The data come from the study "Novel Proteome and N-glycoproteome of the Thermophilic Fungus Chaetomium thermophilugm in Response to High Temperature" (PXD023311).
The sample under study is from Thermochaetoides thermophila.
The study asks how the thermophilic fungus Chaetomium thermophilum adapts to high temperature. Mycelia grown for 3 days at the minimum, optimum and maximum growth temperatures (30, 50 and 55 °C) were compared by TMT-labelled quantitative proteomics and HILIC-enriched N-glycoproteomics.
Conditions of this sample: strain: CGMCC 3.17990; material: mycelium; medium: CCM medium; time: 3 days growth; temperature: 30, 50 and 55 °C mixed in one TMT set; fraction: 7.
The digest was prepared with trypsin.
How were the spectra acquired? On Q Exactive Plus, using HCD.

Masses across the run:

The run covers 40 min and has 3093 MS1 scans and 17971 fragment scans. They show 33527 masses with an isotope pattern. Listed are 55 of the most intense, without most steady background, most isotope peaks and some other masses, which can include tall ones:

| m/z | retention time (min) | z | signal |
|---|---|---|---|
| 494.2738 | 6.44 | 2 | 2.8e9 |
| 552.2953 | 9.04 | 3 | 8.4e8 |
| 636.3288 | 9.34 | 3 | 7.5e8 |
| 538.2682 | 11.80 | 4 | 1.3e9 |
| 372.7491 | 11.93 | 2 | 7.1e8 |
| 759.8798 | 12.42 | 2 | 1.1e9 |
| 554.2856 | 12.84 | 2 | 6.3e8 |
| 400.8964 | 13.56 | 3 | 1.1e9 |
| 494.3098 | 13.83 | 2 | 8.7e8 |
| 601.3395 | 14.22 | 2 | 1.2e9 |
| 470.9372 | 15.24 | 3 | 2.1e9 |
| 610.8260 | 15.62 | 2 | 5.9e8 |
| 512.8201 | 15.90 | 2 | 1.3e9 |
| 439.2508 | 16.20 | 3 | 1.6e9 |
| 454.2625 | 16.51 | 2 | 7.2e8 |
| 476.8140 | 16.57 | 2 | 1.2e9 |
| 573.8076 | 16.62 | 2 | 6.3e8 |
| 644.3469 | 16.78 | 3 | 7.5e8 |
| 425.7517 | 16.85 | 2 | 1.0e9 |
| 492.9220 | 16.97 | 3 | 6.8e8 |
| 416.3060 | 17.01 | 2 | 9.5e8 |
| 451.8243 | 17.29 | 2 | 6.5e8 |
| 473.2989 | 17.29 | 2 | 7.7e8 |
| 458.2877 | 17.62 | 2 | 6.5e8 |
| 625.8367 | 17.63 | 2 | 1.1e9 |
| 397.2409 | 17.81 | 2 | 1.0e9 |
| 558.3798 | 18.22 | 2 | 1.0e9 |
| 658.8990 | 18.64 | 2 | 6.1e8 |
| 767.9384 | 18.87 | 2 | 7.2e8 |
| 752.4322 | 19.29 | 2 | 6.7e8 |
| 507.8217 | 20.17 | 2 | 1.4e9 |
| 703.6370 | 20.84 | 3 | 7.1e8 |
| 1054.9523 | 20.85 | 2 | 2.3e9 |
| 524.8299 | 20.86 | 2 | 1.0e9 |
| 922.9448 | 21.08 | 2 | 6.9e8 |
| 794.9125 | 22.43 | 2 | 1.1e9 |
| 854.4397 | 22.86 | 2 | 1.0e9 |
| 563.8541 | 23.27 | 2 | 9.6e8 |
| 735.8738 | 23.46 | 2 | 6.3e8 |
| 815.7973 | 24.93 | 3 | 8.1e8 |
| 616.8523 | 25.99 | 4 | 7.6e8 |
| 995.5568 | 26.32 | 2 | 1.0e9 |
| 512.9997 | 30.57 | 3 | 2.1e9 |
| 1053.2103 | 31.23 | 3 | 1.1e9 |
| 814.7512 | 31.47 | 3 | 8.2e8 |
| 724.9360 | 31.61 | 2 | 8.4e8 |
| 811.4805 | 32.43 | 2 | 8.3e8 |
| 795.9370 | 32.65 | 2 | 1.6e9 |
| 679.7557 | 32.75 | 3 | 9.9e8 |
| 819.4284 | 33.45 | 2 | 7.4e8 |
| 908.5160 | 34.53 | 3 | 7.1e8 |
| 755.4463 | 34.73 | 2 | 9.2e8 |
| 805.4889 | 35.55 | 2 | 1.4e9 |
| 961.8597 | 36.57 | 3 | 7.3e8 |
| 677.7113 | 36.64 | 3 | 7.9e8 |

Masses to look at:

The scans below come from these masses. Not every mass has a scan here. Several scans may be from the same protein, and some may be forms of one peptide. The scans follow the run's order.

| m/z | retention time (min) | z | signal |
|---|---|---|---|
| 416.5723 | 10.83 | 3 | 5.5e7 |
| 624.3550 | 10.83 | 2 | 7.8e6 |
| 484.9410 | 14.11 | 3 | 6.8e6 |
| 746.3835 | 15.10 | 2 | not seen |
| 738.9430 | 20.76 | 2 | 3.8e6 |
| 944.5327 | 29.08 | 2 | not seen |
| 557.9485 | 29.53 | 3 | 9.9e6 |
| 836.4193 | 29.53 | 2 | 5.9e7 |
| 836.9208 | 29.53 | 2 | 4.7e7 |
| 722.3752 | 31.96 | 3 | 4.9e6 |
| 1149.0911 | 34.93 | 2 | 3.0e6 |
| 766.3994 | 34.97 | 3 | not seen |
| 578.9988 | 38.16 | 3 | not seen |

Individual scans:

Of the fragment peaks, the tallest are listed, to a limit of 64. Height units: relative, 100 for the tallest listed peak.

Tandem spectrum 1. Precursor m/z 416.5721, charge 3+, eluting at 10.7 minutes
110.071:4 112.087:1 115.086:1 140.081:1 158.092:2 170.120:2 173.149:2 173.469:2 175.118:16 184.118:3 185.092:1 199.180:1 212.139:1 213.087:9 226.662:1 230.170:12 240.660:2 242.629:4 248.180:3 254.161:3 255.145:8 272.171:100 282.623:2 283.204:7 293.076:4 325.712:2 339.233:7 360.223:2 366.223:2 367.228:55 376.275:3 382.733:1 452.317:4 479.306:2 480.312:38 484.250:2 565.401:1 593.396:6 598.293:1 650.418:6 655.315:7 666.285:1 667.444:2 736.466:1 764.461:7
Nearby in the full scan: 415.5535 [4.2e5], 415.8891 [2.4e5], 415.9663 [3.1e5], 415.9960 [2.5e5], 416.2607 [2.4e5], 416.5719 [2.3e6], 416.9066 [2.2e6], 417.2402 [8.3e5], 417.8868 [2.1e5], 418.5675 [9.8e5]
Sequences that fit:
* [TMT6plex]-HLIGNPDPR [very high, 99%]
Protein: ATP-dependent RNA helicase DED1 (CTHT_0065070, G0SG53, Chaetomium thermophilum)
Assigned peaks: y(1) at 175.118, y(2) at 272.171, y(4) at 484.250, y(4) 2+ at 242.629, y(5) at 598.293, y(6) at 655.315, b(1) at 367.228, b(1) 2+ at 184.118, b(2) at 480.312, b(2) 2+ at 240.660, b(3) at 593.396, b(4) at 650.418, b(4) 2+ at 325.712, b(5) at 764.461, b(5) 2+ at 382.733, y(1)-NH3 at 158.092, y(2)-H2O at 254.161, y(2)-NH3 at 255.145, a(1) at 339.233, a(2) at 452.317, a(3) at 565.401, a(5) at 736.466, int. PD-CO at 185.092, int. PD at 213.087, imm. H at 110.071, imm. R-NH3 at 112.087, intact tag at 230.170

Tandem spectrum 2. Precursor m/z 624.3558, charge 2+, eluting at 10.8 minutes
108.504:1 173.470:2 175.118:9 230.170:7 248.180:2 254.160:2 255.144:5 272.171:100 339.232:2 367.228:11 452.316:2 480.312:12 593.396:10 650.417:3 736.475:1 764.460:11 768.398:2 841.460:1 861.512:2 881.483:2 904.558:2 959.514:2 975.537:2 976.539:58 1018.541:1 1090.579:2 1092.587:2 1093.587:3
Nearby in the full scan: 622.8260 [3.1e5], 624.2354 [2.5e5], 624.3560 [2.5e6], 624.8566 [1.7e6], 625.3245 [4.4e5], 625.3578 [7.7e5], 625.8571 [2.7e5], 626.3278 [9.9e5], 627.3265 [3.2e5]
The same neutral mass as scan 1, in a different charge state and at about the same time. Recurring here: scan 1's b(1), b(2), b(3), b(4), b(5), y(1) and y(2).
Sequences that fit:
* [TMT6plex]-HLIGNPDPR [very high, 99%]
Protein: ATP-dependent RNA helicase DED1 (CTHT_0065070, G0SG53, Chaetomium thermophilum)
Assigned peaks: y(1) at 175.118, y(2) at 272.171, y(7) at 768.398, y(8) at 881.483, b(1) at 367.228, b(2) at 480.312, b(3) at 593.396, b(4) at 650.417, b(5) at 764.460, b(6) at 861.512, b(7) at 976.539, y(2)-H2O at 254.160, y(2)-NH3 at 255.144, b(7)-NH3 at 959.514, a(1) at 339.232, a(2) at 452.316, intact tag at 230.170

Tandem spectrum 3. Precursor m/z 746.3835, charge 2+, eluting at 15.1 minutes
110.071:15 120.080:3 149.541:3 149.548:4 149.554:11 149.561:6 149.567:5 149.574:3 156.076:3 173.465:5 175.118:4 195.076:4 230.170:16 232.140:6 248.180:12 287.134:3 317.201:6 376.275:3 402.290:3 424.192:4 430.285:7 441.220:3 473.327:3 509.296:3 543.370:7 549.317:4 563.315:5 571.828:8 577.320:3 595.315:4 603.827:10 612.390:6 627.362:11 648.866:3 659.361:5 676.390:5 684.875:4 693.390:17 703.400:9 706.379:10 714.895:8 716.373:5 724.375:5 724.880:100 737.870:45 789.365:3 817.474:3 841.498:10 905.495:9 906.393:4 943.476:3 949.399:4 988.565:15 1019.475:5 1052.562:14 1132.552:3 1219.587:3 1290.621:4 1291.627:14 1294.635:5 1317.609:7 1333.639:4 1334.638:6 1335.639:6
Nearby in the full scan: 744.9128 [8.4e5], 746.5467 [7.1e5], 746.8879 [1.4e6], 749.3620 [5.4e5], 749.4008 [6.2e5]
Sequences that fit:
* [TMT6plex]-SLLEGEGSSGGGGR [very low, 35%]
Protein: Keratin, type I cytoskeletal 10 (KRT10, P13645, Homo sapiens) (or a close relative), a common contaminant, if the peptide is right
Assigned peaks: y(1) at 175.118, y(2) at 232.140, y(11) at 949.399, b(1) at 317.201, b(2) at 430.285, b(3) at 543.370, a(2) at 402.290, precursor-NH3 2+ at 737.870, intact tag at 230.170

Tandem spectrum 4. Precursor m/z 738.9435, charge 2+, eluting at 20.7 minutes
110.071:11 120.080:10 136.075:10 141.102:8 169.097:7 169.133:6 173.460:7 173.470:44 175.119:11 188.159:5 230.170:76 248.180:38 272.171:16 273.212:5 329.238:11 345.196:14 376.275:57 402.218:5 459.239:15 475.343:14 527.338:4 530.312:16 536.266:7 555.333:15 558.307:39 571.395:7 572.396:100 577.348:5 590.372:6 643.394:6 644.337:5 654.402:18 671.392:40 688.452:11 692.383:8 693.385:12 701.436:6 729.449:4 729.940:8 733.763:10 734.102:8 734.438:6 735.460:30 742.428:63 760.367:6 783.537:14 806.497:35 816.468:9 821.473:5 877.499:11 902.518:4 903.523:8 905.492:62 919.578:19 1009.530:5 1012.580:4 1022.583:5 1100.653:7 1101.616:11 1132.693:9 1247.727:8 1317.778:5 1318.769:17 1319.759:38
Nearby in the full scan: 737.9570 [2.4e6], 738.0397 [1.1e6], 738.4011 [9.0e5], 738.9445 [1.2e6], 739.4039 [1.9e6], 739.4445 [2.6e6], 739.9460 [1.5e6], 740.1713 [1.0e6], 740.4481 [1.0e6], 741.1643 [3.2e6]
Sequences that fit:
* [TMT6plex]-DRGAYLPVK[TMT6plex] [very low, 20%]
* [TMT6plex]-DRGALYPVK[TMT6plex] [very low, 10%]
These differ by one swap of neighbours.
Protein: 3-dehydroshikimate dehydratase-like protein (CTHT_0047980, G0SAW0, Chaetomium thermophilum), if the peptide is right
Assigned peaks (first sequence): y(1) at 376.275, y(2) at 475.343, y(3) at 572.396, y(6) at 919.578, y(8) at 1132.693, b(1) at 345.196, b(8) at 1101.616, precursor-H2O 2+ at 729.940, imm. Y at 136.075, intact tag at 230.170

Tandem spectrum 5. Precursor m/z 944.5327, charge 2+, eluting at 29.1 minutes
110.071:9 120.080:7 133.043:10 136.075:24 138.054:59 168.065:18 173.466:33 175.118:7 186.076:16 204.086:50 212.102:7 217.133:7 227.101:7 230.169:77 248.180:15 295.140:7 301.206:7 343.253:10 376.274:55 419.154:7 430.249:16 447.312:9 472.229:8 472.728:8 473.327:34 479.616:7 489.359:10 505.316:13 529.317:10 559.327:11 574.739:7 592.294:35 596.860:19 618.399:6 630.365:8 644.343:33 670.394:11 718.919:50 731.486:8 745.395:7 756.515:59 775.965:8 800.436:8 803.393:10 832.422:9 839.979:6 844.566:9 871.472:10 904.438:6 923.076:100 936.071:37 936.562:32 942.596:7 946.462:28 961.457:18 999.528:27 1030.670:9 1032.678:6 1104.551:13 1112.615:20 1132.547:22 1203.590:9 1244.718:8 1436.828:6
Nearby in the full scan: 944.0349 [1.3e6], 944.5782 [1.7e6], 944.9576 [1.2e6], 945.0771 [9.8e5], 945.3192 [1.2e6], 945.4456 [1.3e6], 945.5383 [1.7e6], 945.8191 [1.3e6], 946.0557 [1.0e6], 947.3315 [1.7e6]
Sequences that fit:
* [TMT6plex]-AEVDTSNWPGLLK[TMT6plex] [very high, 99%]
Protein: H/ACA ribonucleoprotein complex subunit CBF5 (CBF5, G0SGK0, Chaetomium thermophilum)
Assigned peaks: y(1) at 376.274, y(2) at 489.359, y(5) at 756.515, y(6) at 942.596, y(9) at 1244.718, b(1) at 301.206, b(2) at 430.249, b(3) at 529.317, b(4) at 644.343, b(5) at 745.395, b(6) at 832.422, b(7) at 946.462, b(8) at 1132.547, a(8) at 1104.551, intact tag at 230.169

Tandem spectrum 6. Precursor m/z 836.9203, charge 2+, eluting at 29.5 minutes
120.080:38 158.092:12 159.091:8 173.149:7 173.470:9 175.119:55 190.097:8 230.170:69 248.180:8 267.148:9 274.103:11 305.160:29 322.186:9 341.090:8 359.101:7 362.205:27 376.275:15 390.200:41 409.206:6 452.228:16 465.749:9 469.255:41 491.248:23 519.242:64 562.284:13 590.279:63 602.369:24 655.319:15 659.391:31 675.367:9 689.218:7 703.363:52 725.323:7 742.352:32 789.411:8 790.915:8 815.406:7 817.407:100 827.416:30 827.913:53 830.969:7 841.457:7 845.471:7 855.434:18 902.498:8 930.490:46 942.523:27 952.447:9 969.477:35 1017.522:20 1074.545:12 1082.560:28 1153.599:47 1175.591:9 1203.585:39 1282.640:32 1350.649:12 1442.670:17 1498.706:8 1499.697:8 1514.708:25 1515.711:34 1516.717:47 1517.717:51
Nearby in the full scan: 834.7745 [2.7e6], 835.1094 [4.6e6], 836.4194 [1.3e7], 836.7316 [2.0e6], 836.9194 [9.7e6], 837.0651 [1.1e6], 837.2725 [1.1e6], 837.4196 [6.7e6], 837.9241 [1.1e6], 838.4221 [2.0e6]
Sequences that fit:
* [TMT6plex]-C[Carbamidomethyl]EALNISGEFFR with an M+1 precursor [very high, 99%]
Protein: 60S ribosomal protein L16-like protein (CTHT_0068840, G0SH61, Chaetomium thermophilum)
Assigned peaks: y(1) at 175.119, y(2) at 322.186, y(3) at 469.255, y(5) at 655.319, y(6) at 742.352, y(7) at 855.434, y(8) at 969.477, y(9) at 1082.560, y(10) at 1153.599, y(11) at 1282.640, b(1) at 390.200, b(2) at 519.242, b(3) at 590.279, b(4) at 703.363, b(5) at 817.407, b(6) at 930.490, b(7) at 1017.522, b(8) at 1074.545, b(9) at 1203.585, b(10) at 1350.649, y(1)-NH3 at 158.092, y(2)-NH3 at 305.160, y(3)-NH3 at 452.228, y(6)-NH3 at 725.323, y(8)-NH3 at 952.447, a(1) at 362.205, a(2) at 491.248, a(3) at 562.284, a(4) at 675.367, a(5) at 789.411, a(6) at 902.498, a(9) at 1175.591, precursor-H2O 2+ at 827.416, precursor-NH3 2+ at 827.913, int. SGE at 274.103, imm. F at 120.080, intact tag at 230.170

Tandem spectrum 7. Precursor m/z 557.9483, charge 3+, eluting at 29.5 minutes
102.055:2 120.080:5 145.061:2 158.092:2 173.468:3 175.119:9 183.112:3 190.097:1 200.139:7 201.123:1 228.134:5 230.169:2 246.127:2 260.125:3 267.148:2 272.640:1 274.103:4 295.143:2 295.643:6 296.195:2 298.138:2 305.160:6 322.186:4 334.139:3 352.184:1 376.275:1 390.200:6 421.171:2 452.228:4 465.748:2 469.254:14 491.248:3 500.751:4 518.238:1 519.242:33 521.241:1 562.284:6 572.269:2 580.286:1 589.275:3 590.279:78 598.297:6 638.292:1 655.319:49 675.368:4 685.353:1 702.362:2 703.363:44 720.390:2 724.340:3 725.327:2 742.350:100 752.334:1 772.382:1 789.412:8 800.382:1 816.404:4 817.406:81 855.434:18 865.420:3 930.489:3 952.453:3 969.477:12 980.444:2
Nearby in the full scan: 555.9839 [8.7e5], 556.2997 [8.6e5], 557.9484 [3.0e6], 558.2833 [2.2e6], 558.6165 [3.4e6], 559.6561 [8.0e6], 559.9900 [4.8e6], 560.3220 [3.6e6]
Sequences that fit:
* [TMT6plex]-C[Carbamidomethyl]EALNISGEFFR [very high, 99%]
Protein: 60S ribosomal protein L16-like protein (CTHT_0068840, G0SH61, Chaetomium thermophilum)
Assigned peaks: y(1) at 175.119, y(2) at 322.186, y(3) at 469.254, y(4) at 598.297, y(5) at 655.319, y(6) at 742.350, y(7) at 855.434, y(8) at 969.477, b(1) at 390.200, b(2) at 519.242, b(3) at 590.279, b(4) at 703.363, b(5) at 817.406, b(6) at 930.489, y(1)-NH3 at 158.092, y(2)-NH3 at 305.160, y(3)-NH3 at 452.228, y(4)-H2O at 580.286, y(5)-NH3 at 638.292, y(6)-H2O at 724.340, y(6)-NH3 at 725.327, y(8)-NH3 at 952.453, b(3)-H2O at 572.269, b(4)-H2O at 685.353, b(5)-NH3 at 800.382, a(2) at 491.248, a(3) at 562.284, a(4) at 675.368, a(5) at 789.412, int. SG at 145.061, int. IS-H2O at 183.112, int. LN-CO at 200.139, int. IS at 201.123, int. LN at 228.134, int. FF-CO at 267.148, int. SGE at 274.103, int. FF at 295.143, int. GEF at 334.139, int. SGEF at 421.171, imm. E at 102.055, imm. F at 120.080, intact tag at 230.169

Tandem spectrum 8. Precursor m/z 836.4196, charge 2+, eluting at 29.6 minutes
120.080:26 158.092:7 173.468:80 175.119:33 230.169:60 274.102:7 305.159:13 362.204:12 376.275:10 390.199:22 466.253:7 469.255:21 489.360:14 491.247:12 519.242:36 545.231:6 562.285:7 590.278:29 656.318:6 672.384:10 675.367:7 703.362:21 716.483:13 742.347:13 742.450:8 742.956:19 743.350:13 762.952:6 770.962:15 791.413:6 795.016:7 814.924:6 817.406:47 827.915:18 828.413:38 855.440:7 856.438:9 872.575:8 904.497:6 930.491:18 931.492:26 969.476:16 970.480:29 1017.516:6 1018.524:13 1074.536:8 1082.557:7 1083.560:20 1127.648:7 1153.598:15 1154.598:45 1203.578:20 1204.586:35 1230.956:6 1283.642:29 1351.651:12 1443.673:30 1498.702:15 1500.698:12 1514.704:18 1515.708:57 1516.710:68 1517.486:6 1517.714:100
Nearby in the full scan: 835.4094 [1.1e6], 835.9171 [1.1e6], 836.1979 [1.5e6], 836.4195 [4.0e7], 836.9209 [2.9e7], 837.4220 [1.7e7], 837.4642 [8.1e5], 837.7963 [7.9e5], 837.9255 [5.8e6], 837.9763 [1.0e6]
The same neutral mass as scan 7, at another charge and at about the same time. Recurring here: scan 7's b(4), b(5), b(6), y(1), y(3), y(6), y(7) and y(8).
Sequences that fit:
* [TMT6plex]-C[Carbamidomethyl]EALNISGEFFR [very high, 99%]
Protein: 60S ribosomal protein L16-like protein (CTHT_0068840, G0SH61, Chaetomium thermophilum)
Assigned peaks: y(1) at 175.119, y(3) at 469.255, y(6) at 742.347, y(7) at 855.440, y(8) at 969.476, y(9) at 1082.557, y(10) at 1153.598, b(1) at 390.199, b(2) at 519.242, b(3) at 590.278, b(4) at 703.362, b(5) at 817.406, b(6) at 930.491, b(7) at 1017.516, b(8) at 1074.536, b(9) at 1203.578, y(1)-NH3 at 158.092, y(2)-NH3 at 305.159, a(1) at 362.204, a(2) at 491.247, a(3) at 562.285, a(4) at 675.367, precursor-NH3 2+ at 827.915, int. SGE at 274.102, imm. F at 120.080, intact tag at 230.169

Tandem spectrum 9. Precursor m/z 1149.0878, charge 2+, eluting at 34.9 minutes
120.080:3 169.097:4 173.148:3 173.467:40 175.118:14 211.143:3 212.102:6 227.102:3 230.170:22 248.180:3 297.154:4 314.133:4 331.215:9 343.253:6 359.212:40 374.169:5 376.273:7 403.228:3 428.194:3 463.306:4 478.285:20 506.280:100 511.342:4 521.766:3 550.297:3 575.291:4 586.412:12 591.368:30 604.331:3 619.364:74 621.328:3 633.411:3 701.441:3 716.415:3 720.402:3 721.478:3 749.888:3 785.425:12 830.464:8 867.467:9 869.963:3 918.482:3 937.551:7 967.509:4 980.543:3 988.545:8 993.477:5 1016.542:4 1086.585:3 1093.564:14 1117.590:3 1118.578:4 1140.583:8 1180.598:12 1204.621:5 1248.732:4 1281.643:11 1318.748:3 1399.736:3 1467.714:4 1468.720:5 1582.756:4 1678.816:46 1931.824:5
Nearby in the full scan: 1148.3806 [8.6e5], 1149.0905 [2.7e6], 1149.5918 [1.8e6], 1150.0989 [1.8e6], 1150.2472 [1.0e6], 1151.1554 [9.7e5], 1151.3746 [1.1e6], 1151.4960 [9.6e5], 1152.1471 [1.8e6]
Sequences that fit:
* [TMT6plex]-EFIPNWTSPEFVAFVER [very high, 99%]
Protein: Thiaminase-2/PQQC domain-containing protein (CTHT_0035710, G0S707, Chaetomium thermophilum)
Assigned peaks: y(1) at 175.118, y(3) at 403.228, y(4) at 550.297, y(5) at 621.328, y(6) at 720.402, y(7) at 867.467, y(9) at 1093.564, y(10) at 1180.598, y(11) at 1281.643, y(12) at 1467.714, y(14) at 1678.816, b(1) at 359.212, b(2) at 506.280, b(3) at 619.364, b(4) at 716.415, b(5) at 830.464, b(6) at 1016.542, b(7) at 1117.590, b(8) at 1204.621, a(1) at 331.215, a(2) at 478.285, a(3) at 591.368, a(6) at 988.545, precursor-NH3 2+ at 1140.583, int. IP at 211.143, int. PN at 212.102, int. PE at 227.102, int. SPE at 314.133, int. PEF at 374.169, imm. F at 120.080, intact tag at 230.170, y(12) isotope at 1468.720

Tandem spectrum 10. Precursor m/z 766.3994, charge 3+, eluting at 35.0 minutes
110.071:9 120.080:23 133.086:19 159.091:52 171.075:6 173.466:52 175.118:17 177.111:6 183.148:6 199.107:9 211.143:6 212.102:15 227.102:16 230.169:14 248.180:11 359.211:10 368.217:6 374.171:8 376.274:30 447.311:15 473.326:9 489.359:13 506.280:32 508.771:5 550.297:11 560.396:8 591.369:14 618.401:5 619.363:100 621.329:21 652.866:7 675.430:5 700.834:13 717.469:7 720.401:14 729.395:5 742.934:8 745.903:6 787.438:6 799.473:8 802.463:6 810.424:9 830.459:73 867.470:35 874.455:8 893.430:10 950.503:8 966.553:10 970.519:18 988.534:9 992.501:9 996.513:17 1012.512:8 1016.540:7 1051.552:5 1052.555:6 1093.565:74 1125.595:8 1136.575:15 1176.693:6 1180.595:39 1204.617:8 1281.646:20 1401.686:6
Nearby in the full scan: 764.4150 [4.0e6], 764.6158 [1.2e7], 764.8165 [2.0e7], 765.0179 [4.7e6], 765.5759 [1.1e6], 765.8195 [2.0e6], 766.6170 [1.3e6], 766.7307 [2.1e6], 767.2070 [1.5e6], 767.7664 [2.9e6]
The same neutral mass as scan 9, in a different charge state and at about the same time. Shared peaks include scan 9's y(1), y(4), y(5), y(6), y(7), y(9), y(10) and y(11).
Sequences that fit:
* [TMT6plex]-EFIPNWTSPEFVAFVER [very high, 99%]
Protein: Thiaminase-2/PQQC domain-containing protein (CTHT_0035710, G0S707, Chaetomium thermophilum)
Assigned peaks: y(1) at 175.118, y(4) at 550.297, y(5) at 621.329, y(6) at 720.401, y(7) at 867.470, y(8) at 996.513, y(9) at 1093.565, y(10) at 1180.595, y(11) at 1281.646, b(1) at 359.211, b(2) at 506.280, b(3) at 619.363, b(5) at 830.459, b(6) at 1016.540, b(8) at 1204.617, a(3) at 591.369, a(5) at 802.463, int. IP-CO at 183.148, int. PE-CO at 199.107, int. IP at 211.143, int. PN at 212.102, int. PE at 227.102, int. PEF at 374.171, imm. F at 120.080, imm. W at 159.091, intact tag at 230.169

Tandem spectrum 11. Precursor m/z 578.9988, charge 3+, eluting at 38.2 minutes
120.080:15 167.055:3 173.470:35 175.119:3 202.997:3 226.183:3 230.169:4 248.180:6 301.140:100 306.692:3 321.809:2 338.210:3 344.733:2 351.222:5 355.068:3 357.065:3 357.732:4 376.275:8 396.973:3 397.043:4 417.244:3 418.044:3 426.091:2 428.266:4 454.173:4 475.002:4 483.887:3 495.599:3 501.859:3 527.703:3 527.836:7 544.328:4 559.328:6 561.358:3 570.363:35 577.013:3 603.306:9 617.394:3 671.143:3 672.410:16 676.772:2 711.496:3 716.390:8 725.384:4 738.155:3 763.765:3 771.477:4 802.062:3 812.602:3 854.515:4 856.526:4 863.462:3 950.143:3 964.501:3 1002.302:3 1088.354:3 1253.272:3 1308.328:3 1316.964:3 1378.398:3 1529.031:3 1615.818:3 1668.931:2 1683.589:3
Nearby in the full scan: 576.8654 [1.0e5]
Sequences that fit:
* [TMT6plex]-ESLLVTFLADLER [high, 95%]
Protein: Uncharacterized protein (CTHT_0023470, G0S4T6, Chaetomium thermophilum)
Assigned peaks: y(1) at 175.119, y(3) at 417.244, y(5) at 603.306, y(6) at 716.390, y(7) at 863.462, y(8) at 964.501, b(3) at 559.328, b(4) at 672.410, b(5) at 771.477, b(6)-H2O at 854.515, imm. F at 120.080, intact tag at 230.169

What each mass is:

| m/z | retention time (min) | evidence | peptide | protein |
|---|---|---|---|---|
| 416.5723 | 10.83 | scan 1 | [TMT6plex]-HLIGNPDPR | ATP-dependent RNA helicase DED1 (G0SG53) |
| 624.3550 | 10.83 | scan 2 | [TMT6plex]-HLIGNPDPR | ATP-dependent RNA helicase DED1 (G0SG53) |
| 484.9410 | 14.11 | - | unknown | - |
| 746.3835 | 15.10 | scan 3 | [TMT6plex]-SLLEGEGSSGGGGR (only a guess) | KRT10 of Homo sapiens (or a close relative), a contaminant, if the peptide is right |
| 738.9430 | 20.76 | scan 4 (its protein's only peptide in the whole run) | [TMT6plex]-DRGAYLPVK[TMT6plex] (only a guess) | 3-dehydroshikimate dehydratase-like protein (G0SAW0), if the peptide is right (rests on one peptide) |
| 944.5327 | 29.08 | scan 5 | [TMT6plex]-AEVDTSNWPGLLK[TMT6plex] | CBF5 |
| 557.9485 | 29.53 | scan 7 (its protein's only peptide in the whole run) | [TMT6plex]-C[Carbamidomethyl]EALNISGEFFR | 60S ribosomal protein L16-like protein (G0SH61) (rests on one peptide) |
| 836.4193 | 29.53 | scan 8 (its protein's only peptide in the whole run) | [TMT6plex]-C[Carbamidomethyl]EALNISGEFFR | 60S ribosomal protein L16-like protein (G0SH61) (rests on one peptide) |
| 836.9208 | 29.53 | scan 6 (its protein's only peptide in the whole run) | [TMT6plex]-C[Carbamidomethyl]EALNISGEFFR with an M+1 precursor | 60S ribosomal protein L16-like protein (G0SH61) (rests on one peptide) |
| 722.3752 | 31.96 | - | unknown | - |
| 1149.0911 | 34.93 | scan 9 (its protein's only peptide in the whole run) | [TMT6plex]-EFIPNWTSPEFVAFVER | Thiaminase-2/PQQC domain-containing protein (G0S707) (rests on one peptide) |
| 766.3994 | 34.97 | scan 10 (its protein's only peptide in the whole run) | [TMT6plex]-EFIPNWTSPEFVAFVER | Thiaminase-2/PQQC domain-containing protein (G0S707) (rests on one peptide) |
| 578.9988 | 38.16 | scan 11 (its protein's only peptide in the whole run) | [TMT6plex]-ESLLVTFLADLER | Uncharacterized protein (G0S4T6) (rests on one peptide) |